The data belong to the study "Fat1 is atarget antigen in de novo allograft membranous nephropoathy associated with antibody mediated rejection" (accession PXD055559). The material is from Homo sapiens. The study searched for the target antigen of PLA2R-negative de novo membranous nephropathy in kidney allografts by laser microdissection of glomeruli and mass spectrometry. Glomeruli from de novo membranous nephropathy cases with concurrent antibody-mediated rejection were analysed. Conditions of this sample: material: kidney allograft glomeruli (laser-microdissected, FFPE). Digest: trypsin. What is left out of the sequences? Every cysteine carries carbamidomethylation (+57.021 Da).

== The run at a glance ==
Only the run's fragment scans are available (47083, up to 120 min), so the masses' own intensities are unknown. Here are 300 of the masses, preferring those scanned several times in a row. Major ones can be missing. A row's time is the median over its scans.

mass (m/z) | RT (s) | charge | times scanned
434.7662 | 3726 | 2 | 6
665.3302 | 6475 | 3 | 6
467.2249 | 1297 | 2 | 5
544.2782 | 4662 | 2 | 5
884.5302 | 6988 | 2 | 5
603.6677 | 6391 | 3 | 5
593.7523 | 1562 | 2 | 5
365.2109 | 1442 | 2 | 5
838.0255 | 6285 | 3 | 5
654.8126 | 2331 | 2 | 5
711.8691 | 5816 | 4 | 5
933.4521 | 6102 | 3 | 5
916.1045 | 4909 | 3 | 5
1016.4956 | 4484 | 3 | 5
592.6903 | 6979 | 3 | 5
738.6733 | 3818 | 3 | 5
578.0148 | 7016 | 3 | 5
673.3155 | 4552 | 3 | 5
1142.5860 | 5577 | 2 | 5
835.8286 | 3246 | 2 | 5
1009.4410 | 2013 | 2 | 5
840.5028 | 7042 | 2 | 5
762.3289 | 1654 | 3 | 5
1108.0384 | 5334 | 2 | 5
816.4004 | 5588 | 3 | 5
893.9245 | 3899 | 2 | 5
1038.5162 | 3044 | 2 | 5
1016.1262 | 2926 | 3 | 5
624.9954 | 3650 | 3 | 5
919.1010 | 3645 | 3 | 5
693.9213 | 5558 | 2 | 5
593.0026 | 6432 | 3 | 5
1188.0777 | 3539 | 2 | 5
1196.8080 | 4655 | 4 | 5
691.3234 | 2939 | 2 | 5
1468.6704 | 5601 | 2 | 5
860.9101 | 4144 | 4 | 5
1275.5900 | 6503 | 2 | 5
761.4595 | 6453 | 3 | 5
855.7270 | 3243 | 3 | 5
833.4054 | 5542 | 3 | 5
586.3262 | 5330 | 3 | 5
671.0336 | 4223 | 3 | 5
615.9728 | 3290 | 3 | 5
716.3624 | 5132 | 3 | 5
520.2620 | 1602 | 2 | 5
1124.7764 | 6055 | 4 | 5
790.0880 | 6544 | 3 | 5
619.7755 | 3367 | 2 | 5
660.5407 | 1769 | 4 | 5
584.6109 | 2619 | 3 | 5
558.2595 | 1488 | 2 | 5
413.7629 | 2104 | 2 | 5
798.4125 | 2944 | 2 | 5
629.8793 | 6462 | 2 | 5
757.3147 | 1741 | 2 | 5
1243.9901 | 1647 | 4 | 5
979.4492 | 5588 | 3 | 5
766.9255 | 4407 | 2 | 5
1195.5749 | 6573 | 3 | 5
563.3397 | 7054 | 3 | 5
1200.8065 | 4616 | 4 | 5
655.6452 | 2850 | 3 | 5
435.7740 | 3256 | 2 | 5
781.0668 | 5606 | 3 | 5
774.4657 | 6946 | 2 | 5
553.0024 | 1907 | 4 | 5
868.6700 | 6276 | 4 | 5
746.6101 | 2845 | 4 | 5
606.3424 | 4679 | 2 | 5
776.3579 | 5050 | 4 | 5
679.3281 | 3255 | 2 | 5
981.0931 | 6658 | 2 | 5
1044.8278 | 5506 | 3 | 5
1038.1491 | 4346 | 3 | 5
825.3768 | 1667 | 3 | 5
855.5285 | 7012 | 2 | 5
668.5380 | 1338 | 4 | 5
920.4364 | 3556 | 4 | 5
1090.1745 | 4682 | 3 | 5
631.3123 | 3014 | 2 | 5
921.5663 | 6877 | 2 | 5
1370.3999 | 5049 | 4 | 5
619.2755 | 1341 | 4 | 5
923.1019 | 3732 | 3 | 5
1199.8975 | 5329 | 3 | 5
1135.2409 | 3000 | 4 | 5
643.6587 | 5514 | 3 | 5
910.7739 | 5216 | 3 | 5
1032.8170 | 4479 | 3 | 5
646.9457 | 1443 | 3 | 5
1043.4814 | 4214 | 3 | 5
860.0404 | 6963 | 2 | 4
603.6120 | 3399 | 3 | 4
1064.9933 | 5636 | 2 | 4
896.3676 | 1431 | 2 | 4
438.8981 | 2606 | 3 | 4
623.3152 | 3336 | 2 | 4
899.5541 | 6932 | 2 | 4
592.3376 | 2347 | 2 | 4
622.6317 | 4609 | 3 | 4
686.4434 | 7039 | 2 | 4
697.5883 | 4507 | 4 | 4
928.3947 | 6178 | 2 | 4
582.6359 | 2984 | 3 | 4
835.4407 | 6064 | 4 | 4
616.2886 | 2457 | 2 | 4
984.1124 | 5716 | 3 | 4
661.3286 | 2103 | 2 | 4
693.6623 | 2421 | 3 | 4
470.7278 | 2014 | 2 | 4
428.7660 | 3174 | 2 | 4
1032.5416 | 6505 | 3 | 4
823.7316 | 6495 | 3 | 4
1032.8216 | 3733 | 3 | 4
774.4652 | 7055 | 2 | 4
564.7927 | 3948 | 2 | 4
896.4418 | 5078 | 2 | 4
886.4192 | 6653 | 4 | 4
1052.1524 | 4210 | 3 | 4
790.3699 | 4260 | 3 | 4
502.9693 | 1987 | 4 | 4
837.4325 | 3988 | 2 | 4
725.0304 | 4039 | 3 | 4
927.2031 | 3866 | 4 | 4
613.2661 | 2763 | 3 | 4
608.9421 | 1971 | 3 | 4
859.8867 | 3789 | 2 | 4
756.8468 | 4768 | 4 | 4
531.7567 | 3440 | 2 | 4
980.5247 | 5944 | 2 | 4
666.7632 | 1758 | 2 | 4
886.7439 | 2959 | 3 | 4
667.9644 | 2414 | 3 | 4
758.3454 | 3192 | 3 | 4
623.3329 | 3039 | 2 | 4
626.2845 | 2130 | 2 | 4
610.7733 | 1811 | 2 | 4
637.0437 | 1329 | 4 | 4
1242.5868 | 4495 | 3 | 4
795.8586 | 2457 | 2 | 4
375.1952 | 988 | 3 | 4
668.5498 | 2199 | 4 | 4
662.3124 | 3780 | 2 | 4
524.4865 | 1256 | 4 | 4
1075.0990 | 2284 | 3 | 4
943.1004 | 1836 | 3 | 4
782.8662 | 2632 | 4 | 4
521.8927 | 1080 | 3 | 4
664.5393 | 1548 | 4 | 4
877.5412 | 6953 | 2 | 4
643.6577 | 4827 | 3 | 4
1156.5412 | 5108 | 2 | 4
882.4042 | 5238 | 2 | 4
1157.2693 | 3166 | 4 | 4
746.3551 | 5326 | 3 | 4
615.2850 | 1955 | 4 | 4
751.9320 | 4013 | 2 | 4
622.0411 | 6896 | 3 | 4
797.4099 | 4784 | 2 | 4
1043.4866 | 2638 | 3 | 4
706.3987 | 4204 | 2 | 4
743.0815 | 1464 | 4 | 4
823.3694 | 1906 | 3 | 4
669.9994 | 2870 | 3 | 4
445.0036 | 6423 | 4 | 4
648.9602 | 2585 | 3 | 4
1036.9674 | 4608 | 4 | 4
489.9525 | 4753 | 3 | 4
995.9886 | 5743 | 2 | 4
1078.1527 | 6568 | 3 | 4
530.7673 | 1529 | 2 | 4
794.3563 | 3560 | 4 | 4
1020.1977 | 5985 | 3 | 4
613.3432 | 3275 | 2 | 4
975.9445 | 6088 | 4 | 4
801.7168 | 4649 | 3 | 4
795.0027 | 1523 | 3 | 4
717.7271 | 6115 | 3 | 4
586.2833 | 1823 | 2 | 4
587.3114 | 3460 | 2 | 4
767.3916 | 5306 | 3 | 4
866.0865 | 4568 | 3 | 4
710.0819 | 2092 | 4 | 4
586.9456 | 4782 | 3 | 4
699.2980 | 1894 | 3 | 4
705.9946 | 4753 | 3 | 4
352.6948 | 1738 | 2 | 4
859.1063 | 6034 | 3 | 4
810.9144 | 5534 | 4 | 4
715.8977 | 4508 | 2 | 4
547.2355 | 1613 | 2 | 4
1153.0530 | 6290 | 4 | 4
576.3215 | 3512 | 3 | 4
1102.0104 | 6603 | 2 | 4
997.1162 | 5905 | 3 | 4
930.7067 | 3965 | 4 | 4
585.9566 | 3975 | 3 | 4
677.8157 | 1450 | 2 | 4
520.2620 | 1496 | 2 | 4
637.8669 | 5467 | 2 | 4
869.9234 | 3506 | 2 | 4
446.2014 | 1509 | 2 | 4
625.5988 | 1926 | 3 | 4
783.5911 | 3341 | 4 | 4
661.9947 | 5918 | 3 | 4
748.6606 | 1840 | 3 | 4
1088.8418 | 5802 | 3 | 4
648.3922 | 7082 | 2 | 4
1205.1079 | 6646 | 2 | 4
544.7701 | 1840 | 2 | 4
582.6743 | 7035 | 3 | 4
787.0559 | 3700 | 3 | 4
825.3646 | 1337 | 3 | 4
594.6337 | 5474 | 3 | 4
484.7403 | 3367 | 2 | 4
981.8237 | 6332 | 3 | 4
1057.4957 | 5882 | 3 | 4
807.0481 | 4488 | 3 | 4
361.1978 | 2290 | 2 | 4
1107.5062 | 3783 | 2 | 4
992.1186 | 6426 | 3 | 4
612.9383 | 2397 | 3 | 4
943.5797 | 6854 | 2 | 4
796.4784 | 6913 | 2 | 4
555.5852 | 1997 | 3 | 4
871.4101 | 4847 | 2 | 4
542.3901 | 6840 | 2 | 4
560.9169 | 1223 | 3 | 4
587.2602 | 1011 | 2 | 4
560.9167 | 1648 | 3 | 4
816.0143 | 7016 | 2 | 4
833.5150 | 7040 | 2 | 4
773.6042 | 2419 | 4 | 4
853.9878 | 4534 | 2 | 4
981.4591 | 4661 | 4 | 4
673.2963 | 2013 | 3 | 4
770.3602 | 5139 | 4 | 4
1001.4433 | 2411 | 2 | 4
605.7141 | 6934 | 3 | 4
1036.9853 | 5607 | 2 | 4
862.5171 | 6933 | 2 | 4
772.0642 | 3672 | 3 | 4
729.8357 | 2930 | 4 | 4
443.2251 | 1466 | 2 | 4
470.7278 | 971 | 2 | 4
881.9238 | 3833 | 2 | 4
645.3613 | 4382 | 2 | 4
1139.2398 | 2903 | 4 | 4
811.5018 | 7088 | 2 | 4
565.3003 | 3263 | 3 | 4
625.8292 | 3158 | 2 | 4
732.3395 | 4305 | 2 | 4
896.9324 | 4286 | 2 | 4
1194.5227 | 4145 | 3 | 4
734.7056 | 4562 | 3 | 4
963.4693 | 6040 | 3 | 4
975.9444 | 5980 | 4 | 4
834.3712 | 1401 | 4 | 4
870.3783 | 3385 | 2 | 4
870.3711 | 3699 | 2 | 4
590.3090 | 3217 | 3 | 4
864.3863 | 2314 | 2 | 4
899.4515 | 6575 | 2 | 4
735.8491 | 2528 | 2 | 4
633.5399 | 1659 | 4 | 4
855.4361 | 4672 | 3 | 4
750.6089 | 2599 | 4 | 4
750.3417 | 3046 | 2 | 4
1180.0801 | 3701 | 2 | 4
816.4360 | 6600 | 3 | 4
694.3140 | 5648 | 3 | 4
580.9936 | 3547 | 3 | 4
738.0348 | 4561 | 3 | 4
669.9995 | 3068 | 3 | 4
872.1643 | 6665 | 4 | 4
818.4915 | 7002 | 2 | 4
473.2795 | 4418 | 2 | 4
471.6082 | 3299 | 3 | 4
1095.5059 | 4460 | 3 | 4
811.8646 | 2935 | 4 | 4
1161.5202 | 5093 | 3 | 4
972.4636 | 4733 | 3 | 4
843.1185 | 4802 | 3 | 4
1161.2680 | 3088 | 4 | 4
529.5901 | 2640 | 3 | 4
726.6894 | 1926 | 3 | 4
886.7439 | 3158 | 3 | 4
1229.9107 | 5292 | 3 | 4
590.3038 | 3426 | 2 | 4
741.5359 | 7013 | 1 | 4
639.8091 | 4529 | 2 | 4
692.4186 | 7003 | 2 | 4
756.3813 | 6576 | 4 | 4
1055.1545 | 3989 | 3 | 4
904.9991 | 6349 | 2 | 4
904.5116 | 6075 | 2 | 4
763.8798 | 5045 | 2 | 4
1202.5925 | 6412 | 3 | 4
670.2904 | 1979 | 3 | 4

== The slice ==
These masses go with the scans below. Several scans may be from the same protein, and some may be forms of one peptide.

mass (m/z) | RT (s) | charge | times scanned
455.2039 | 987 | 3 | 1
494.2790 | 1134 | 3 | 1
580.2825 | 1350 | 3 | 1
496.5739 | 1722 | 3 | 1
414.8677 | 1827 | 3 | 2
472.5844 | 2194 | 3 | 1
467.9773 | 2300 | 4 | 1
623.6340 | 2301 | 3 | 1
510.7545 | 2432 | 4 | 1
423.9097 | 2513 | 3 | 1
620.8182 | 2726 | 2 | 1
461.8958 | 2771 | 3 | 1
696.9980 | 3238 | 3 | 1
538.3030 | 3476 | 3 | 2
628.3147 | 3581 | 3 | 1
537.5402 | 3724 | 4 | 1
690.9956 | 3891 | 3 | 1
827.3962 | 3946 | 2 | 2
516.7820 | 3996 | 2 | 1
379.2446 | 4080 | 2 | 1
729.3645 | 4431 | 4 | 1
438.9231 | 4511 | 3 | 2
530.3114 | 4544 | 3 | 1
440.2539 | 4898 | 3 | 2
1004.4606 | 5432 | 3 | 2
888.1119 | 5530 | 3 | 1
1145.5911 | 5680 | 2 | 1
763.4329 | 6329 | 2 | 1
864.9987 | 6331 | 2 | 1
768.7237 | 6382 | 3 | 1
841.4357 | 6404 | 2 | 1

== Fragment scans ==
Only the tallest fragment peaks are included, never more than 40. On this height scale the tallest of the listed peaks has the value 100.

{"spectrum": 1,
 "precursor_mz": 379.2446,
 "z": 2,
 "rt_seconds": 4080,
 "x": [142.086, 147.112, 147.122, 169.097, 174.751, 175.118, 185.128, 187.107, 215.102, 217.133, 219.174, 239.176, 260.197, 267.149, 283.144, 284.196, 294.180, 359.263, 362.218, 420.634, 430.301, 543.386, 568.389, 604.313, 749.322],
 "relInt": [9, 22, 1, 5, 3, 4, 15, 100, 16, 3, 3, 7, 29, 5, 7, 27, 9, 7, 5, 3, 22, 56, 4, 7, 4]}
Matched peaks: y1 (147.112) | y2 (260.197) | y3 (359.263) | y4 (430.301) | y5 (543.386) | b2 (215.102) | a2 (187.107) | int. LA (185.128) | int. VLA (284.196)
Top hit: DVLAVIK
Chance of being right: 98%
Next best: nothing close
From: Membrane-associated guanylate kinase, WW and PDZ domain-containing protein 2 (MAGI2, Q86UL8)

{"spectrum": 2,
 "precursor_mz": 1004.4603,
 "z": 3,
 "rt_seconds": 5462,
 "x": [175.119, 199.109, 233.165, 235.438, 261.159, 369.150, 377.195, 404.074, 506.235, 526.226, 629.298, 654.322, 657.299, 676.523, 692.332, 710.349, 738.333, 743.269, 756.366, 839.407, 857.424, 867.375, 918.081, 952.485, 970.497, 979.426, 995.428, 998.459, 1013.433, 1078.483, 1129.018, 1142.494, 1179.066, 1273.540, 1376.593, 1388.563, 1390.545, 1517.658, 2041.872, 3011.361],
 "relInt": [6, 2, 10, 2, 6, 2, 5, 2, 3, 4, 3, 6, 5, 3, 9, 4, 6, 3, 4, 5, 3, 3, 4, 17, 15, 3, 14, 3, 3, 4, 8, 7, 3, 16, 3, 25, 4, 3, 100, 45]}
Matched peaks: y1 (175.119) | y3 (377.195) | y4 (506.235) | y6 (738.333) | y7 (867.375) | y8 (995.428) | y9 (1142.494) | y10 (1273.540) | y11 (1388.563) | y17 (2041.872) | b2 (261.159) | b6 (657.299) | b7 (756.366) | b8 (857.424) | b9 (970.497) | b8-H2O (839.407) | b9-H2O (952.485) | b20-NH3(2+) (1129.018) | a2 (233.165) | parent-H2O(3+) (998.459) | parent (3011.361) | int. PGQQD (526.226) | int. PGQQDK (654.322)
Top hit: FLSN[Deamidated]GHVTIPGQQDKDMFQETMEAMR
Chance of being right: 95%
Next best: nothing close
From: Myosin-9 (MYH9, P35579)

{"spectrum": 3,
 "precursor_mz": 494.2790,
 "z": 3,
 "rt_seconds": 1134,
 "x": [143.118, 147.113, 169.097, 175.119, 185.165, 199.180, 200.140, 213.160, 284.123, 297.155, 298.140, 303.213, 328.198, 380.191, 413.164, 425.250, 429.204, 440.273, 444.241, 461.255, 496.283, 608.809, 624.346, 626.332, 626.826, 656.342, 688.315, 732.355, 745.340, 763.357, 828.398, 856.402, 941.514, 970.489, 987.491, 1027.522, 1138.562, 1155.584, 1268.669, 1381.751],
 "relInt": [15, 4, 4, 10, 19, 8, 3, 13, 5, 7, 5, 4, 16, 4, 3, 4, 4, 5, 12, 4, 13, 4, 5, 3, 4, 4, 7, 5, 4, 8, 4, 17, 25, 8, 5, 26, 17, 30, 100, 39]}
Matched peaks: y1 (175.119) | y2 (303.213) | y3 (440.273) | y5 (656.342) | y7 (828.398) | y9 (1027.522) | y10 (1155.584) | y11 (1268.669) | y12 (1381.751) | y12(3+) (461.255) | b2 (213.160) | y10-NH3 (1138.562) | y11-NH3(2+) (626.332) | a2 (185.165) | int. GK[Methyl] (200.140) | int. QGK[Methyl] (328.198)
Top hit: VLLQGK[Methyl]GDSEHKR
Chance of being right: 90%
Next best: nothing close
From: Myosin-9 (MYH9, P35579)

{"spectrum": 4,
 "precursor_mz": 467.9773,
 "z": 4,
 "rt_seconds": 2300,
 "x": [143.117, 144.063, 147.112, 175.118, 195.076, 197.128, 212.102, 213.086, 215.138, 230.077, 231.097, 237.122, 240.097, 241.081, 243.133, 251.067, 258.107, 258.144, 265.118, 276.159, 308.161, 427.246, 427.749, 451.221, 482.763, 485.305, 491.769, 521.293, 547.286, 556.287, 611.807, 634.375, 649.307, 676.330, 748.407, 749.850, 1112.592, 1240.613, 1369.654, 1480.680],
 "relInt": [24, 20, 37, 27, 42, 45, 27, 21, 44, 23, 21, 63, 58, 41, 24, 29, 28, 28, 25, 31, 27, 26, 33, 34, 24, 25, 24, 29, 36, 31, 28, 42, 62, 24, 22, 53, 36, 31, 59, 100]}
Matched peaks: y1 (147.112) | y7(2+) (427.246) | y8(2+) (491.769) | y9(2+) (556.287) | y10 (1240.613) | y11 (1369.654) | y12(2+) (749.850) | b2 (258.107) | y2-H2O (258.144) | y8-H2O(2+) (482.763) | y9-H2O(2+) (547.286) | y10-H2O(2+) (611.807) | y11-H2O(2+) (676.330) | b2-H2O (240.097) | b2-NH3 (241.081) | int. LE-CO (215.138) | int. LE (243.133)
Top hit: EQLEEEEEAK[Methyl]HNLEK
Chance of being right: 80%
Next best: nothing close
From: Myosin-9 (MYH9, P35579), if the peptide is right

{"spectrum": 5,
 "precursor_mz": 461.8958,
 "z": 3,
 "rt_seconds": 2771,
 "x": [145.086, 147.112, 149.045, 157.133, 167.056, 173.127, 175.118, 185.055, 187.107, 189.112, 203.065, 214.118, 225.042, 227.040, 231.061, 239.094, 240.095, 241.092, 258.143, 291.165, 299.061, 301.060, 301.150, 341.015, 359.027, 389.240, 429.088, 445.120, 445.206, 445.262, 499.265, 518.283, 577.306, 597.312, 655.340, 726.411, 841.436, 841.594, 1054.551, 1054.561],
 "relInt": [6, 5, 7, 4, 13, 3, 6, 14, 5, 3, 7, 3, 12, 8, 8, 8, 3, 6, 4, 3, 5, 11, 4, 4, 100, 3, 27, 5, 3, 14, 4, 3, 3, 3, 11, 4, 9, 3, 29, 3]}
Matched peaks: y1 (147.112) | y3 (389.240) | y4 (518.283) | y5 (655.340) | y7 (841.436) | y8(2+) (499.265) | y9 (1054.551) | y10(2+) (577.306) | b2 (231.061) | y2-H2O (258.143) | a2 (203.065) | int. GK[Formyl]S (301.150)
Top hit: DDVGK[Formyl]SVHELEK
Chance of being right: 90%
Next best: nothing close
From: Myosin-9 (MYH9, P35579)

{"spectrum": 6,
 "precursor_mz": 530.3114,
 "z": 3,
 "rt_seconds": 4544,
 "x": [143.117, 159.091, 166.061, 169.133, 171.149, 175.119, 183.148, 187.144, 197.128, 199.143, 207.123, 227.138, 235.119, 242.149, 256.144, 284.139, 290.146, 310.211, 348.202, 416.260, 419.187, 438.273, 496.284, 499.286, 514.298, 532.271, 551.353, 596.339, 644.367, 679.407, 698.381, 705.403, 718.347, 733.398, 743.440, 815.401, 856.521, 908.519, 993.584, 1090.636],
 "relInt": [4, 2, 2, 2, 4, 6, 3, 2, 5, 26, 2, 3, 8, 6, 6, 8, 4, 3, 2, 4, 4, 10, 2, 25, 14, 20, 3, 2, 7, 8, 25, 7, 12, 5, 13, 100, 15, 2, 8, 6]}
Matched peaks: y1 (175.119) | y3 (416.260) | y5 (644.367) | y6 (743.440) | y7 (856.521) | y8 (993.584) | y9 (1090.636) | b5 (499.286) | b6 (596.339) | b7 (733.398) | a7 (705.403) | int. PHL (348.202)
Top hit: AGK[Methyl]LDPHLVLDQLR
Chance of being right: 70%
Next best: AGKLD[Methyl]PHLVLDQLR [10%]
Positional isomers that this scan does not fully resolve.
From: Myosin-9 (MYH9, P35579) (or a close relative)

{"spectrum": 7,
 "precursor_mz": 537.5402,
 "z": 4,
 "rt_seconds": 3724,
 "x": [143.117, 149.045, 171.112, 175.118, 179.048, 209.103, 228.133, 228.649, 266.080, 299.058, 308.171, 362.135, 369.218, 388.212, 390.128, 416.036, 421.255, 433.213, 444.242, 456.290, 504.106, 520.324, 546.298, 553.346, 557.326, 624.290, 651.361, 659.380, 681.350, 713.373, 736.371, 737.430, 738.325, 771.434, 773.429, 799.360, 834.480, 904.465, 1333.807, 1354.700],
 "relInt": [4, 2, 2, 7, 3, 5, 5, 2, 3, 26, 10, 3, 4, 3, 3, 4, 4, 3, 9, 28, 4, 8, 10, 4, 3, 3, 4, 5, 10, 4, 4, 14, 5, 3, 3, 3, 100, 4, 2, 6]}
Matched peaks: y1 (175.118) | y4 (456.290) | y4(2+) (228.649) | y7 (771.434) | y12 (1354.700) | y13(2+) (713.373) | b2 (209.103) | b3 (308.171) | b4 (421.255) | b5 (520.324) | b6 (651.361) | b8-H2O(2+) (388.212)
Top hit: AHVIVMAATNRPN[Deamidated]SIDPALR
Chance of being right: 50%
Next best: AHVIVMAATN[Deamidated]RPNSIDPALR [45%]
Positional isomers that this scan does not fully resolve.
From: Transitional endoplasmic reticulum ATPase (VCP, P55072)

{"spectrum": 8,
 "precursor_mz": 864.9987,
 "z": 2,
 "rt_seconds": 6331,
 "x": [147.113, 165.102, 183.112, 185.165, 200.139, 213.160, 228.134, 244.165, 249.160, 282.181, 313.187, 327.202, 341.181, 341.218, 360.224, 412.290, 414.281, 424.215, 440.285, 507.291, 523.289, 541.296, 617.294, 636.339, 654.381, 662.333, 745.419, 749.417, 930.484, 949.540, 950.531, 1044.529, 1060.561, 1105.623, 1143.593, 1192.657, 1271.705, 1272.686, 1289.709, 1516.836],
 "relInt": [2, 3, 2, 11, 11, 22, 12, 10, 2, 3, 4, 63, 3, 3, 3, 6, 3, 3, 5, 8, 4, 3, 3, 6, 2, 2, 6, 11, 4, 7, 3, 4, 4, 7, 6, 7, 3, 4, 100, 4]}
Matched peaks: y1 (147.113) | y3 (360.224) | y4 (507.291) | y5 (636.339) | y6 (749.417) | y8 (949.540) | y10 (1105.623) | y11 (1192.657) | y12 (1289.709) | y14 (1516.836) | b2 (213.160) | b3 (327.202) | b4 (440.285) | y12-H2O (1271.705) | y12-NH3 (1272.686) | a2 (185.165) | a4 (412.290) | int. LN-CO (200.139) | int. LN (228.134) | int. PSGV (341.181) | int. LNL (341.218) | int. PSGVTV (541.296)
Top hit: VLNLPSGVTVLEFNVK
Chance of being right: 99%
Next best: nothing close
From: Complement C5 (C5, P01031)

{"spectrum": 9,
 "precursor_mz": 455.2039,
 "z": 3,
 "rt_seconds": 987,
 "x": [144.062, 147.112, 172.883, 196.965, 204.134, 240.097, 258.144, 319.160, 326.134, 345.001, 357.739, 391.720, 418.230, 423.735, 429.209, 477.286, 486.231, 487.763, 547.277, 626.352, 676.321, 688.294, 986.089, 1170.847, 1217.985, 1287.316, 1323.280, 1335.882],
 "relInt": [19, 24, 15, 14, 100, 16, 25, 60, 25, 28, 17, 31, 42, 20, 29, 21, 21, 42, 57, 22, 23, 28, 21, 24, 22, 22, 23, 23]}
Matched peaks: y1 (147.112) | y2 (204.134) | y3 (319.160) | y4 (418.230) | y5 (547.277) | y6 (676.321) | b5 (429.209) | b6 (486.231) | b8 (688.294)
Top hit: KGAGDGSDEEVDGK
Chance of being right: 99%
Next best: nothing close
From: Myosin-9 (MYH9, P35579)

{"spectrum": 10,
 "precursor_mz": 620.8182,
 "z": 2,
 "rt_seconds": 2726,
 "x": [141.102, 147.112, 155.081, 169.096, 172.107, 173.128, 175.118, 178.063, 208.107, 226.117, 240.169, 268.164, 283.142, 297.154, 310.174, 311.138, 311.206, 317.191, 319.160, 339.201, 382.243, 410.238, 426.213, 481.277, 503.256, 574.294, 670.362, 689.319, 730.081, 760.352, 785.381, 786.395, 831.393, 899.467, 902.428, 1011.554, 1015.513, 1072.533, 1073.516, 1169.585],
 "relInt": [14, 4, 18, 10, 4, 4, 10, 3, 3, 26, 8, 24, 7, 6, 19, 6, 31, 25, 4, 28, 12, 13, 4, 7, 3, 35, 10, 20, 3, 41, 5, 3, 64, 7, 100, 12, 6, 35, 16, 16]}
Matched peaks: y1 (175.118) | y3 (317.191) | y5 (503.256) | y6 (574.294) | y7 (689.319) | y8 (760.352) | y9 (831.393) | y10 (902.428) | y11 (1015.513) | y12 (1072.533) | y13 (1169.585) | b2 (169.096) | b3 (226.117) | b4 (339.201) | b5 (410.238) | b6 (481.277) | b3-H2O (208.107) | a2 (141.102) | a4 (311.206) | a5 (382.243) | int. PG (155.081) | int. PGL (268.164)
Top hit: APGLAAADAADAAR
Chance of being right: 99%
Next best: nothing close
From: Membrane-associated guanylate kinase, WW and PDZ domain-containing protein 2 (MAGI2, Q86UL8)

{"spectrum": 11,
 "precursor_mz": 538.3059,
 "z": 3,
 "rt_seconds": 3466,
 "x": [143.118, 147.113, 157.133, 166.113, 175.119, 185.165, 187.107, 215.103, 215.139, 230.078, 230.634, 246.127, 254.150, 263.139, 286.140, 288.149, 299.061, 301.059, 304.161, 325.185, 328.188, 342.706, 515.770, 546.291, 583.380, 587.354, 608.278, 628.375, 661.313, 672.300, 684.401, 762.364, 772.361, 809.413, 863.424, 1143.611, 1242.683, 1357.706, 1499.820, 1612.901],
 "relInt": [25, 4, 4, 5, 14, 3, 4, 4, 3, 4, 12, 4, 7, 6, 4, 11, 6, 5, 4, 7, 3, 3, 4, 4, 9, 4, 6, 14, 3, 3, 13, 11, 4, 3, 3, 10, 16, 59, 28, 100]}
Matched peaks: y1 (175.119) | y2(2+) (166.113) | y3(2+) (230.634) | y4(2+) (288.149) | y8(2+) (515.770) | y9 (1143.611) | y10 (1242.683) | y11 (1357.706) | y12 (1499.820) | b5 (583.380) | y5-H2O (672.300) | y6-NH3 (772.361) | parent (1612.901) | int. DVL (328.188)
Top hit: LK[Methyl]DVLLQVDDERR
Chance of being right: 85%
Next best: nothing close
From: Myosin-9 (MYH9, P35579)

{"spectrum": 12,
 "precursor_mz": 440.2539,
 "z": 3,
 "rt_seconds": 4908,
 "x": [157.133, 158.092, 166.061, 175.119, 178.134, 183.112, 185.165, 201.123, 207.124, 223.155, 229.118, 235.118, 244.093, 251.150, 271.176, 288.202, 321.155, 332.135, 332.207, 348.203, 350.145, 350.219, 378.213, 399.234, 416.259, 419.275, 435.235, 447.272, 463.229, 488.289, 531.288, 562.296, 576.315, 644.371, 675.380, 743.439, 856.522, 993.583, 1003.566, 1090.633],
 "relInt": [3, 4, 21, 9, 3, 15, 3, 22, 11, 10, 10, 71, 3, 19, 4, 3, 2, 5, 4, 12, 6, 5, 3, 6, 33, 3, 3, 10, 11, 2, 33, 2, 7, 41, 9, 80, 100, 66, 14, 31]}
Matched peaks: y1 (175.119) | y2 (288.202) | y3 (416.259) | y4 (531.288) | y5 (644.371) | y6 (743.439) | y7 (856.522) | y8 (993.583) | y9 (1090.633) | b2 (229.118) | b4 (463.229) | b5 (576.315) | b6 (675.380) | y1-NH3 (158.092) | y2-NH3 (271.176) | y3-NH3 (399.234) | y8-H2O(2+) (488.289) | a2 (201.123) | a4 (435.235) | int. PH-CO (207.124) | int. HL-CO (223.155) | int. PH (235.118) | int. DQ (244.093) | int. HL (251.150) | int. PHL (348.203) | int. DPH (350.145) | int. HLV (350.219) | int. PHLV (447.272)
Top hit: LDPHLVLDQLR
Chance of being right: 99%
Next best: nothing close
From: Myosin-9 (MYH9, P35579) (or a close relative)

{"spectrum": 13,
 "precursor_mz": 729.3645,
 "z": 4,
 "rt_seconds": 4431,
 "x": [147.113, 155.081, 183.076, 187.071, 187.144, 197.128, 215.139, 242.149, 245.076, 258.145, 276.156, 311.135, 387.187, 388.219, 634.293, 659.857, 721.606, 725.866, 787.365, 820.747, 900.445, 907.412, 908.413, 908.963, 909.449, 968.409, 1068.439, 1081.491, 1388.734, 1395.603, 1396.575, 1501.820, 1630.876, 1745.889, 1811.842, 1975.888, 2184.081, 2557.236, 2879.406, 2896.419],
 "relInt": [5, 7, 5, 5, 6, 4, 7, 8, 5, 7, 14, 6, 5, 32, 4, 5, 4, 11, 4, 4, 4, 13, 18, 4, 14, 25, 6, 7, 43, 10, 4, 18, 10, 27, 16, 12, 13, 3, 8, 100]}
Matched peaks: y1 (147.113) | y2 (276.156) | y14 (1388.734) | y15 (1501.820) | y16 (1630.876) | y17 (1745.889) | y18(2+) (908.963) | y2-H2O (258.145) | y3-H2O (387.187) | y18-NH3(2+) (900.445) | b2-NH3 (183.076) | b3-NH3 (311.135) | b8-NH3 (968.409) | b9-NH3 (1081.491) | b12-H2O (1395.603) | int. GAL (242.149)
Top hit: QAQQERDELADEIANSSGK[Methyl]GALALEEK
Chance of being right: 30%
Next best: nothing close
From: Myosin-9 (MYH9, P35579), if the peptide is right

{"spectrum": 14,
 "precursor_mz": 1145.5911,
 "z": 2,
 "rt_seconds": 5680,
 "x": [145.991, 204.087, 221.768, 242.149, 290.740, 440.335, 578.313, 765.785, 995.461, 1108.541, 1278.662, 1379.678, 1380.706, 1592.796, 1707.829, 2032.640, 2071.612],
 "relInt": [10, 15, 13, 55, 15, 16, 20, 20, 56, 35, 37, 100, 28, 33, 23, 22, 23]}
Matched peaks: y5 (578.313) | y9 (995.461) | y10 (1108.541) | y12 (1278.662) | y13 (1379.678) | y15 (1592.796) | y16 (1707.829) | b2 (242.149)
Top hit: LQVELDNVTGLLSQSDSK[Acetyl]SSK
Chance of being right: 35%
Next best: nothing close
From: Myosin-9 (MYH9, P35579), if the peptide is right

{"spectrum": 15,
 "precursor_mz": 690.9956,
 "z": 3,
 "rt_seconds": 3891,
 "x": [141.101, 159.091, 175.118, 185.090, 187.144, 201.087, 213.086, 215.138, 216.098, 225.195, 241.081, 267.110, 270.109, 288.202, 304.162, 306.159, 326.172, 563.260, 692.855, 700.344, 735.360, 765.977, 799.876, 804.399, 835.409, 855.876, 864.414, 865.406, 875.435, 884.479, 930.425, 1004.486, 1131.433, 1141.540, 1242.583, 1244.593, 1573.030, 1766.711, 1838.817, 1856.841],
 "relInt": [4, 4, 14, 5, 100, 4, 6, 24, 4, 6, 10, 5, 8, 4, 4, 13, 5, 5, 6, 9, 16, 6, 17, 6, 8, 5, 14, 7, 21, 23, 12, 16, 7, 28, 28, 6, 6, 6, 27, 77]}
Matched peaks: y1 (175.118) | y2 (306.159) | y4 (563.260) | y6 (804.399) | y7 (875.435) | y8 (1004.486) | y9 (1141.540) | y10 (1242.583) | y12(2+) (735.360) | y13(2+) (799.876) | y14(2+) (864.414) | y15 (1856.841) | b2 (215.138) | b8 (930.425) | y14-NH3(2+) (855.876) | y15-H2O (1838.817) | b3-H2O (326.172) | a2 (187.144) | int. EA (201.087) | int. HE (267.110)
Top hit: TLEEEAK[Formyl]THEAQIQEMR
Chance of being right: 90%
Next best: nothing close
From: Myosin-9 (MYH9, P35579)

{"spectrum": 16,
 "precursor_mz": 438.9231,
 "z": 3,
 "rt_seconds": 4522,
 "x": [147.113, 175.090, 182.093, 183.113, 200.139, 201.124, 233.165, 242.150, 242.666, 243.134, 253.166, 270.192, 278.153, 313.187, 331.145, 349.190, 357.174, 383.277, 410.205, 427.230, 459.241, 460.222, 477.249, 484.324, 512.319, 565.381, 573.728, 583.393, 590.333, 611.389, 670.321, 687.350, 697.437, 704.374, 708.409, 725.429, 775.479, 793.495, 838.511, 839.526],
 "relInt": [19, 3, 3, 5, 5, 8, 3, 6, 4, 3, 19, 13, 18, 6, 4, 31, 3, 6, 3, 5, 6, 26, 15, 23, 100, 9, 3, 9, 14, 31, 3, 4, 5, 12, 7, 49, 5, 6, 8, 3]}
Matched peaks: y1 (147.113) | y2 (278.153) | y3 (349.190) | y4 (477.249) | y5 (590.333) | y6 (704.374) | b2 (270.192) | b3 (383.277) | b4 (512.319) | b5 (611.389) | b6 (725.429) | b7 (838.511) | y4-H2O (459.241) | y4-NH3 (460.222) | y6-NH3 (687.350) | b2-NH3 (253.166) | b6-NH3 (708.409) | a4 (484.324) | a5 (583.393) | a6 (697.437) | int. LQ (242.150) | int. LE (243.134) | int. LQA (313.187) | int. QAM (331.145) | int. NLQA (427.230)
Top hit: LRLEVNLQAMK
Chance of being right: 99%
Next best: nothing close
From: Myosin-9 (MYH9, P35579)

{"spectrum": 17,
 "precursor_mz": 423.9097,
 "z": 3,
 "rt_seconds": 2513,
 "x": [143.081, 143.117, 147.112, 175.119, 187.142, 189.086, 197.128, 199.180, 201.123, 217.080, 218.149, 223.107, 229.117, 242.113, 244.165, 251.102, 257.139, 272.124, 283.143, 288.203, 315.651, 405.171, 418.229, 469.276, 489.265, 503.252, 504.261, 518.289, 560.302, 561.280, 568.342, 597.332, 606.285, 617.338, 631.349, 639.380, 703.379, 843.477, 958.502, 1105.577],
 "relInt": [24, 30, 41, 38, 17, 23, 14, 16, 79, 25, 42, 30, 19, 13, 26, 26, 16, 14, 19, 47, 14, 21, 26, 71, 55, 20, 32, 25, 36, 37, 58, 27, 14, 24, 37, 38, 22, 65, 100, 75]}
Matched peaks: y1 (147.112) | y2 (218.149) | y4 (418.229) | y5 (489.265) | y6 (560.302) | b5 (469.276) | b6 (568.342) | b7 (639.380) | y2-NH3 (201.123) | int. PGS (242.113) | int. AAE (272.124)
Top hit: KPGSVVAAAAAEAK
Chance of being right: 99%
Next best: nothing close
From: Methyl-CpG-binding protein 2 (MECP2, P51608)

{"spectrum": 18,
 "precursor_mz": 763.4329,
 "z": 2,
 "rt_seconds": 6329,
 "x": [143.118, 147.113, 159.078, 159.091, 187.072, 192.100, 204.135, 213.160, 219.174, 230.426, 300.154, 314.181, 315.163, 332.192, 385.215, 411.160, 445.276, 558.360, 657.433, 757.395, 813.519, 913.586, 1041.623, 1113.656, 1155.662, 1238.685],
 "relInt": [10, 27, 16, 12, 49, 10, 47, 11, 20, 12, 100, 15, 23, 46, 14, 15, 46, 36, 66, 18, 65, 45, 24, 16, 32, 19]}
Matched peaks: y1 (147.113) | y2 (204.135) | y3 (332.192) | y4 (445.276) | y5 (558.360) | y6 (657.433) | y7 (813.519) | y9 (1041.623) | y10 (1155.662) | b2 (187.072) | b3 (300.154) | y3-H2O (314.181) | y3-NH3 (315.163) | a2 (159.078) | int. VL (213.160)
Top hit: GELANEVK[Formyl]VLLQGK
Chance of being right: 90%
Next best: nothing close
From: Myosin-9 (MYH9, P35579)

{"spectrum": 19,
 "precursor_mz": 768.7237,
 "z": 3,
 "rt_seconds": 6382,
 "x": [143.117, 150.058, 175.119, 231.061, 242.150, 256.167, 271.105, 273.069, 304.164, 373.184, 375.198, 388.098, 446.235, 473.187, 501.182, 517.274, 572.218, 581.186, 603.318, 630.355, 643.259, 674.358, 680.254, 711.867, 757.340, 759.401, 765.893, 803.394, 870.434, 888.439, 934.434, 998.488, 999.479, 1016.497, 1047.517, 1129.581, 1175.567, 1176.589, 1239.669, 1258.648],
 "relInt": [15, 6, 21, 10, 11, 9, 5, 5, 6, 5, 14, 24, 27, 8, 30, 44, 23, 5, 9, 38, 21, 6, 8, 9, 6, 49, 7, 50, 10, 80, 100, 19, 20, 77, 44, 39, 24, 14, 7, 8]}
Matched peaks: y1 (175.119) | y2 (304.164) | y3 (375.198) | y4 (446.235) | y5 (517.274) | y6 (630.355) | y7 (759.401) | y8 (888.439) | y9 (1016.497) | y10 (1129.581) | b5 (603.318) | b6 (674.358) | b7 (803.394) | b8 (934.434) | b9 (1047.517) | b10 (1175.567) | y8-H2O (870.434) | y9-H2O (998.488) | y9-NH3 (999.479) | int. IQ (242.150) | int. LAA (256.167)
Top hit: LK[Methyl]SMEAEMIQLQEELAAAER
Chance of being right: 70%
Next best: LKSME[Methyl]AEMIQLQEELAAAER [15%]
Positional isomers that this scan does not fully resolve.
From: Myosin-9 (MYH9, P35579)

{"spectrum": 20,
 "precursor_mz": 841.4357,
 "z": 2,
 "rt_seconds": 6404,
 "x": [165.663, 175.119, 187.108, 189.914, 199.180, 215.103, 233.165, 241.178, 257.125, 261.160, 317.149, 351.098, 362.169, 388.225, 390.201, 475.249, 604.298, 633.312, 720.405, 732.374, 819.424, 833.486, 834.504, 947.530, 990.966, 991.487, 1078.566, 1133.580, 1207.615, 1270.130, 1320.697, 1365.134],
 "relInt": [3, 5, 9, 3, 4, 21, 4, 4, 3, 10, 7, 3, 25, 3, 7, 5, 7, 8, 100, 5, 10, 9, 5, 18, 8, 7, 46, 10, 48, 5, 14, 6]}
Matched peaks: y1 (175.119) | y6 (720.405) | y7 (833.486) | y8 (947.530) | y9 (1078.566) | y10 (1207.615) | y11 (1320.697) | b2 (215.103) | b3 (362.169) | b4 (475.249) | b5 (604.298) | a2 (187.108) | int. FL-CO (233.165) | int. FL (261.160) | int. FLE (390.201)
Top hit: DVFLEMNIPYSVVR
Chance of being right: 99%
Next best: nothing close
From: Complement C5 (C5, P01031)

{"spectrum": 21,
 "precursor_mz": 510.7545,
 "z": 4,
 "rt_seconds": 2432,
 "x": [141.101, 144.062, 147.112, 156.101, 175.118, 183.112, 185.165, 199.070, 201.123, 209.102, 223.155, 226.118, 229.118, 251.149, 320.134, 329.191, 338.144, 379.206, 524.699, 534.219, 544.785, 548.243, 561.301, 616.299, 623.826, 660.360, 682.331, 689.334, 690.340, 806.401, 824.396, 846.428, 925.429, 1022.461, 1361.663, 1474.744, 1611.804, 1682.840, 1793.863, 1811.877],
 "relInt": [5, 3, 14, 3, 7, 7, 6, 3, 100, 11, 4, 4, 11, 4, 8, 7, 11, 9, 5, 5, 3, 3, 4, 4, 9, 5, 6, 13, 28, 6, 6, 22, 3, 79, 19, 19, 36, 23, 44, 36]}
Matched peaks: y1 (147.112) | y7 (846.428) | y9(2+) (544.785) | y11(2+) (623.826) | y12 (1361.663) | y13 (1474.744) | y14 (1611.804) | y14(2+) (806.401) | y15 (1682.840) | y16 (1811.877) | b2 (229.118) | y16-H2O (1793.863) | b5-H2O (548.243) | a2 (201.123) | int. AH (209.102) | int. HI-CO (223.155) | int. HI (251.149) | int. EAH-H2O (320.134) | int. EAH (338.144)
Top hit: DLEAHIDSANKN[Deamidated]RDEAIK
Chance of being right: 85%
Next best: nothing close
From: Myosin-9 (MYH9, P35579)

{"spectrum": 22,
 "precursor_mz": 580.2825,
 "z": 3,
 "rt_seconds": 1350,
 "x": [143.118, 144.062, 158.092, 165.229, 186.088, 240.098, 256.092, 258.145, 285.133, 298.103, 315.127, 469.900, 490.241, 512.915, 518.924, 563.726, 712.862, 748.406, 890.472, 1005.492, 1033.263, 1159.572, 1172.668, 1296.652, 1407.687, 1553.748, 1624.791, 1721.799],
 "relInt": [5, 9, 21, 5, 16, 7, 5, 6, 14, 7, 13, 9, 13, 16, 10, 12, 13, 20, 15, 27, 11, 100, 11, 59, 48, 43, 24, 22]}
Matched peaks: -
Top hit: no reliable match

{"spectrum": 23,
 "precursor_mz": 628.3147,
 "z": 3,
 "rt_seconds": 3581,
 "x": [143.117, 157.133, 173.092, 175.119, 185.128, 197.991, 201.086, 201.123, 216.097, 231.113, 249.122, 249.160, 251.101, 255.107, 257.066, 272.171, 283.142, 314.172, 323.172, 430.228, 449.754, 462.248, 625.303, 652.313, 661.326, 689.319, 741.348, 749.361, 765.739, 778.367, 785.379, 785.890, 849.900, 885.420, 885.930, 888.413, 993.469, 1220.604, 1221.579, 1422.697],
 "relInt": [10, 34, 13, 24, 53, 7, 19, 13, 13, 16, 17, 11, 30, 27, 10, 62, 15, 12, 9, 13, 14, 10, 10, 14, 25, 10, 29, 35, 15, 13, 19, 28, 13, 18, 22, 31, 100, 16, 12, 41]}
Matched peaks: y6 (749.361) | y8 (993.469) | y10 (1220.604) | y11(2+) (661.326) | y12 (1422.697) | y13(2+) (785.379) | y14(2+) (849.900) | y15(2+) (885.420) | b2 (185.128) | b3 (314.172) | y11-H2O(2+) (652.313) | a2 (157.133) | int. AE-CO (173.092) | int. AE (201.086) | int. TN (216.097) | int. FT-H2O (231.113) | int. FT (249.122) | int. TTNL (430.228)
Top hit: IAEFTTNLTE[Methyl]EEEKSK
Chance of being right: 50%
Next best: IAEFTTNLTEEEEKSK[Methyl] [20%]; IAEFTTNLTEEEEK[Methyl]SK [10%]
Positional isomers that this scan does not fully resolve.
From: Myosin-9 (MYH9, P35579), if the peptide is right

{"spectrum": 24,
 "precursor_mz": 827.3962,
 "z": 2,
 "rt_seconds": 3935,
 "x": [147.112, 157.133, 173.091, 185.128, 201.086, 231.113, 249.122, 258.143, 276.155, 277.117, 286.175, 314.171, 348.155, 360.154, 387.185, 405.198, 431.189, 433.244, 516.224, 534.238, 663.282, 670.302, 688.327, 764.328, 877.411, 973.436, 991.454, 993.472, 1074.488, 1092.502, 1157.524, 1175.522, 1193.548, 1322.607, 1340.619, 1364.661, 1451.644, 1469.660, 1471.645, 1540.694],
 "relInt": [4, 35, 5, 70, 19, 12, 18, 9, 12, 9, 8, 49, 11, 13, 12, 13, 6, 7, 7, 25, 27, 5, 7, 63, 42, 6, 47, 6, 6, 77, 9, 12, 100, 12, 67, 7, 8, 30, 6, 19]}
Matched peaks: y1 (147.112) | y2 (276.155) | y3 (405.198) | y4 (534.238) | y5 (663.282) | y6 (764.328) | y7 (877.411) | y8 (991.454) | y9 (1092.502) | y10 (1193.548) | y11 (1340.619) | y12 (1469.660) | y13 (1540.694) | b2 (185.128) | b3 (314.171) | y2-H2O (258.143) | y3-H2O (387.185) | y4-H2O (516.224) | y8-H2O (973.436) | y9-H2O (1074.488) | y11-H2O (1322.607) | y12-H2O (1451.644) | a2 (157.133) | a3 (286.175) | int. AE-CO (173.091) | int. AE (201.086) | int. FT-H2O (231.113) | int. FT (249.122) | int. EF (277.117) | int. AEF (348.155)
Top hit: IAEFTTNLTEEEEK
Chance of being right: 99%
Next best: nothing close
From: Myosin-9 (MYH9, P35579)

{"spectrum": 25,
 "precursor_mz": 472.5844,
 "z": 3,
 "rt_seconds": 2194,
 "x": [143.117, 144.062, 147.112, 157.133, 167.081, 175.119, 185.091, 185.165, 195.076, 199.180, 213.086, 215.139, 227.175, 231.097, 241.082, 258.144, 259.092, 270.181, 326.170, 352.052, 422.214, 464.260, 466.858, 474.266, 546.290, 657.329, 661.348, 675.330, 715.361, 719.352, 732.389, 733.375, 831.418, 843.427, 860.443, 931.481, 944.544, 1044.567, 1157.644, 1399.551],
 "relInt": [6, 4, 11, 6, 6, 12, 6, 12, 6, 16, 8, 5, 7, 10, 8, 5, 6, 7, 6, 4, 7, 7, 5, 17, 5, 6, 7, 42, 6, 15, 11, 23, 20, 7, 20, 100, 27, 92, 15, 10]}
Matched peaks: y1 (147.112) | y5 (661.348) | y6 (732.389) | y7 (860.443) | y8 (931.481) | y9 (1044.567) | y10 (1157.644) | b2 (259.092) | y2-H2O (258.144) | y6-NH3 (715.361) | y7-NH3 (843.427) | y7-NH3(2+) (422.214) | b2-H2O (241.082) | a2 (231.097) | int. IL-CO (199.180) | int. IL (227.175)
Top hit: EEILAQAK[Methyl]ENEK
Chance of being right: 70%
Next best: EEILAQAKE[Methyl]NEK [15%]
Positional isomers that this scan does not fully resolve.
From: Myosin-9 (MYH9, P35579)

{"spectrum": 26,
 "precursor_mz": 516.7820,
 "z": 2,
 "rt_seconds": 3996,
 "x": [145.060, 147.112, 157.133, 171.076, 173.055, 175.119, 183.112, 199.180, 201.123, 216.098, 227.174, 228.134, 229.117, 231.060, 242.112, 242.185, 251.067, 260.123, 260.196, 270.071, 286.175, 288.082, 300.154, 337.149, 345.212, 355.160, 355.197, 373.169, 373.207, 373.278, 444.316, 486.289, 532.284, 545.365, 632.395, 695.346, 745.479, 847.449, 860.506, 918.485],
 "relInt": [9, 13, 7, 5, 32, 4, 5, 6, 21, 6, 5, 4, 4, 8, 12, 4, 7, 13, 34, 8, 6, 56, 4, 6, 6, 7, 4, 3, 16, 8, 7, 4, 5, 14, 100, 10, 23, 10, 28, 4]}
Matched peaks: y1 (147.112) | y2 (260.196) | y3 (373.278) | y4 (444.316) | y5 (545.365) | y6 (632.395) | y7 (745.479) | y8 (860.506) | b2 (173.055) | b3 (288.082) | y2-H2O (242.185) | b3-H2O (270.071) | a2 (145.060) | int. LS-H2O (183.112) | int. IL-CO (199.180) | int. LS (201.123) | int. IL (227.174) | int. DL (229.117) | int. DD (231.060) | int. STA-H2O (242.112) | int. STA (260.123) | int. TAI (286.175) | int. LSTA (373.207)
Top hit: GDDLSTAILK
Chance of being right: 99%
Next best: nothing close
From: Transitional endoplasmic reticulum ATPase (VCP, P55072)

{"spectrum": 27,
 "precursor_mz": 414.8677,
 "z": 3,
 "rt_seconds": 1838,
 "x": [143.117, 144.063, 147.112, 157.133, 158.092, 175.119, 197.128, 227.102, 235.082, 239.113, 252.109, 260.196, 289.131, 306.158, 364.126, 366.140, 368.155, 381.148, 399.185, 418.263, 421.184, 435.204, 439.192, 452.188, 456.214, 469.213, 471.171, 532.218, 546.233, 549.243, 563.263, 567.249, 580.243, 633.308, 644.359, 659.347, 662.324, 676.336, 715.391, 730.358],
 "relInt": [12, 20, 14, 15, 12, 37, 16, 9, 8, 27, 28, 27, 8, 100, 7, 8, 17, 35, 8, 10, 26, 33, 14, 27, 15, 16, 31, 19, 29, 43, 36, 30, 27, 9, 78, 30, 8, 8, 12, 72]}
Relative to scan 15, this peptide measures about 828.38 Da lighter. The peaks in common include scan 15's y1, y2 and y4.
Matched peaks: y1 (175.119) | y2 (306.158) | y3 (435.204) | y4 (563.263) | y5 (676.336) | b2 (239.113) | b3 (368.155) | b4 (439.192) | b5 (567.249) | b8(2+) (469.213) | y1-NH3 (158.092) | y2-NH3 (289.131) | y4-NH3 (546.233) | b4-H2O (421.184) | b5-H2O (549.243) | b6-H2O (662.324)
Top hit: THEAQIQEMR
Chance of being right: 99%
Next best: nothing close
From: Myosin-9 (MYH9, P35579)

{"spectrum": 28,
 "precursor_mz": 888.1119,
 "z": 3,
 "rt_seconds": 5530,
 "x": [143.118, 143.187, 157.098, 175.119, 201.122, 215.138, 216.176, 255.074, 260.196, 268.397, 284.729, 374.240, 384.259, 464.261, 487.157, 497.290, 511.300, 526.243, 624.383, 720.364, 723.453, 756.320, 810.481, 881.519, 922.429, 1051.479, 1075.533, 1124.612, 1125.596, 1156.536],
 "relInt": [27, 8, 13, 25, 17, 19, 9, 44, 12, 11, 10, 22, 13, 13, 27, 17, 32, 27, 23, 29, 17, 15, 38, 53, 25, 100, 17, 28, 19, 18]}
Matched peaks: y2 (260.196) | y3 (374.240) | y4 (511.300) | y5 (624.383) | y6 (723.453) | y7 (810.481) | y8 (881.519) | y10 (1124.612) | b6 (720.364) | b8 (922.429) | b9 (1051.479) | b9(2+) (526.243) | int. LT (215.138) | int. VLHN (464.261)
Top hit: FSK[Methyl]VEDMAELTCLNEASVLHNLK
Chance of being right: 60%
Next best: FSKVE[Methyl]DMAELTCLNEASVLHNLK [15%]; FSKVED[Methyl]MAELTCLNEASVLHNLK [10%]
Positional isomers that this scan does not fully resolve.
From: Myosin-9 (MYH9, P35579) (or a close relative)

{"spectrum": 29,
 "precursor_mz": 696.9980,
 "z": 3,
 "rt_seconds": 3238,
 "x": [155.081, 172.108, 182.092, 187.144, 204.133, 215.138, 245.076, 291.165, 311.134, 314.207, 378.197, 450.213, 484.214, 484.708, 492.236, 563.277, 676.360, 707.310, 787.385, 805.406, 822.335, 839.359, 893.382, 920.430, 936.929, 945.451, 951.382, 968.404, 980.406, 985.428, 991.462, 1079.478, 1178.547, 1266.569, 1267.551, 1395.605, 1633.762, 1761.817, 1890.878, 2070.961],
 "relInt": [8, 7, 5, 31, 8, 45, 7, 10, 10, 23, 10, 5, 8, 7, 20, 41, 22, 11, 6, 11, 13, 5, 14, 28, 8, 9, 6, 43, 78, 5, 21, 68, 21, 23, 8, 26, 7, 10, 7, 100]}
Matched peaks: y2 (204.133) | y3 (291.165) | y4 (378.197) | y5 (492.236) | y6 (563.277) | y7 (676.360) | y8 (805.406) | y9 (920.430) | y10 (991.462) | y15 (1633.762) | y16 (1761.817) | y17(2+) (945.451) | b8 (985.428) | b12(2+) (707.310) | y8-H2O (787.385) | y17-NH3(2+) (936.929) | b2-H2O (182.092) | b3-NH3 (311.134) | b7-NH3 (839.359) | b8-NH3 (968.404) | b8-H2O(2+) (484.214) | b8-NH3(2+) (484.708) | b11-H2O (1266.569) | b11-NH3 (1267.551) | b12-H2O (1395.605) | a2 (172.108) | int. DE (245.076)
Top hit: QAQQERDELADEIANSSGK
Chance of being right: 99%
Next best: nothing close
From: Myosin-9 (MYH9, P35579)

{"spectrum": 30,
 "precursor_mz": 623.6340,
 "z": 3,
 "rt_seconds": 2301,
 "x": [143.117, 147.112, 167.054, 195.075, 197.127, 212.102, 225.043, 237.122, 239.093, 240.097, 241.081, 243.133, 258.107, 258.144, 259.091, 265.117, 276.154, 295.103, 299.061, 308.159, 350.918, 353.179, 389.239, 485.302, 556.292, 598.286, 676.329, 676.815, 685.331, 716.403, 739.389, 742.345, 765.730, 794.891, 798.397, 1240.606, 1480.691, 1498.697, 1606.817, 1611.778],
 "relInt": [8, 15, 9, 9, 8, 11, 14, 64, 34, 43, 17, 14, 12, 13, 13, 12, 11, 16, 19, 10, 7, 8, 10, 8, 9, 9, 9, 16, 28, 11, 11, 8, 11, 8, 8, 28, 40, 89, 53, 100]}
Matched peaks: y1 (147.112) | y2 (276.154) | y3 (389.239) | y9(2+) (556.292) | y10 (1240.606) | y11(2+) (685.331) | y12 (1498.697) | y13 (1611.778) | b2 (258.107) | y2-H2O (258.144) | y11-H2O(2+) (676.329) | y11-NH3(2+) (676.815) | y12-H2O (1480.691) | b2-H2O (240.097) | b2-NH3 (241.081) | b3-H2O (353.179) | int. LE (243.133) | int. EE (259.091)
Top hit: EQLEEEEEAK[Methyl]HNLEK
Chance of being right: 60%
Next best: EQLEEEEE[Methyl]AKHNLEK [10%]; EQLEEEE[Methyl]EAKHNLEK [10%]
Positional isomers that this scan does not fully resolve.
From: Myosin-9 (MYH9, P35579)

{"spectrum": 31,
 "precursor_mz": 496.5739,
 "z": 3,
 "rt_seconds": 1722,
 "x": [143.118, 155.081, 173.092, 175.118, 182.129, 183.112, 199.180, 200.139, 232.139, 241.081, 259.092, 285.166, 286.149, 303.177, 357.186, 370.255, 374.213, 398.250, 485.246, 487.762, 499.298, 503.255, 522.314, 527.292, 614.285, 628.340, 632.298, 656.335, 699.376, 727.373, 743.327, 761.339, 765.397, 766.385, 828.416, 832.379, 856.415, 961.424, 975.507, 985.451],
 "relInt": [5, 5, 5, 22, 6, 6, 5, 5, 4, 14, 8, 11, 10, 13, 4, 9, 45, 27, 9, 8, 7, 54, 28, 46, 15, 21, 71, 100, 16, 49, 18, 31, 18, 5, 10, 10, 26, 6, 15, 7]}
Matched peaks: y1 (175.118) | y2 (303.177) | y3 (374.213) | y4 (503.255) | y5 (632.298) | y6 (761.339) | y7 (832.379) | y8 (961.424) | b2 (285.166) | b3 (398.250) | b4 (527.292) | b5 (656.335) | b6 (727.373) | b7 (856.415) | b8 (985.451) | y2-NH3 (286.149) | y3-NH3 (357.186) | y4-H2O (485.246) | y5-H2O (614.285) | y6-H2O (743.327) | a3 (370.255) | a4 (499.298) | a5 (628.340) | a6 (699.376) | a7 (828.416) | int. EE-H2O (241.081) | int. EE (259.092)
Top hit: RQLEEAEEEAQR
Chance of being right: 99%
Next best: nothing close
From: Myosin-9 (MYH9, P35579)

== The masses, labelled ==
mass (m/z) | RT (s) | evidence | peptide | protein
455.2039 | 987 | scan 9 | KGAGDGSDEEVDGK | MYH9
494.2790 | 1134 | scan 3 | VLLQGK[Methyl]GDSEHKR | MYH9
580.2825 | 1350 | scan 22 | not assigned | -
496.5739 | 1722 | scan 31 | RQLEEAEEEAQR | MYH9
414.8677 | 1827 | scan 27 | THEAQIQEMR | MYH9
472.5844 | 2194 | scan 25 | EEILAQAK[Methyl]ENEK (site uncertain) | MYH9
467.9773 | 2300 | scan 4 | EQLEEEEEAK[Methyl]HNLEK (uncertain) | MYH9, if the peptide is right
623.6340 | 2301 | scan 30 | EQLEEEEEAK[Methyl]HNLEK (site uncertain) | MYH9
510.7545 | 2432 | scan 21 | DLEAHIDSANKN[Deamidated]RDEAIK | MYH9
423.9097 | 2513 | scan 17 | KPGSVVAAAAAEAK | MECP2
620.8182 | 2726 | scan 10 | APGLAAADAADAAR | MAGI2
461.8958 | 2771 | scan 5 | DDVGK[Formyl]SVHELEK | MYH9
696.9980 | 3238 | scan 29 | QAQQERDELADEIANSSGK | MYH9
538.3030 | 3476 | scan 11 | LK[Methyl]DVLLQVDDERR | MYH9
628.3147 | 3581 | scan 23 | IAEFTTNLTE[Methyl]EEEKSK (only a guess) | MYH9, if the peptide is right
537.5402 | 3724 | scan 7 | AHVIVMAATNRPN[Deamidated]SIDPALR (site uncertain) | VCP
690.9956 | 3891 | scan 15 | TLEEEAK[Formyl]THEAQIQEMR | MYH9
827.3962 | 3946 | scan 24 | IAEFTTNLTEEEEK | MYH9
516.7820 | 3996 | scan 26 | GDDLSTAILK | VCP
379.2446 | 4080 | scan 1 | DVLAVIK | MAGI2
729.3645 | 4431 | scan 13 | QAQQERDELADEIANSSGK[Methyl]GALALEEK (only a guess) | MYH9, if the peptide is right
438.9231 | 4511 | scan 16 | LRLEVNLQAMK | MYH9
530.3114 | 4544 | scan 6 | AGK[Methyl]LDPHLVLDQLR (site uncertain) | MYH9 (or a close relative)
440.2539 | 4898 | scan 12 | LDPHLVLDQLR | MYH9 (or a close relative)
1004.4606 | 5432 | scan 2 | FLSN[Deamidated]GHVTIPGQQDKDMFQETMEAMR | MYH9
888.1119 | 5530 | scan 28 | FSK[Methyl]VEDMAELTCLNEASVLHNLK (site uncertain) | MYH9 (or a close relative)
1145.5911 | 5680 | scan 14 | LQVELDNVTGLLSQSDSK[Acetyl]SSK (only a guess) | MYH9, if the peptide is right
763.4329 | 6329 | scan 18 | GELANEVK[Formyl]VLLQGK | MYH9
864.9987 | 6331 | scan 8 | VLNLPSGVTVLEFNVK | C5
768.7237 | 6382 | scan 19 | LK[Methyl]SMEAEMIQLQEELAAAER (site uncertain) | MYH9
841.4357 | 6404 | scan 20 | DVFLEMNIPYSVVR | C5

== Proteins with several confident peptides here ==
- Scans 1 and 10: 2 peptides of Membrane-associated guanylate kinase, WW and PDZ domain-containing protein 2 (MAGI2, Q86UL8). These scans cover residues 81-87 and 1349-1362 of its 1455 residues.
- Scans 2, 3, 5, 6, 9, 11, 12, 15, 16, 18, 19, 21, 24, 25, 27, 28, 29, 30 and 31: 19 peptides of Myosin-9 (MYH9, P35579). These scans cover residues 80-102, 302-327, 680-693, 1001-1014, 1175-1191, 1227-1247, 1343-1357, 1514-1525, 1556-1566, 1621-1638, 1662-1673, 1675-1694, 1698-1716, 1844-1856, 1877-1888 and 1937-1950 of its 1960 residues. 3 of the peptides could also come from a close relative. Scans 4, 13, 14 and 23 may belong here too.
- Scans 7 and 26: 2 peptides of Transitional endoplasmic reticulum ATPase (VCP, P55072). These scans cover residues 9-18 and 339-358 of its 806 residues.
- Scans 8 and 20: 2 peptides of Complement C5 (C5, P01031). These scans cover residues 421-436 and 822-835 of its 1676 residues.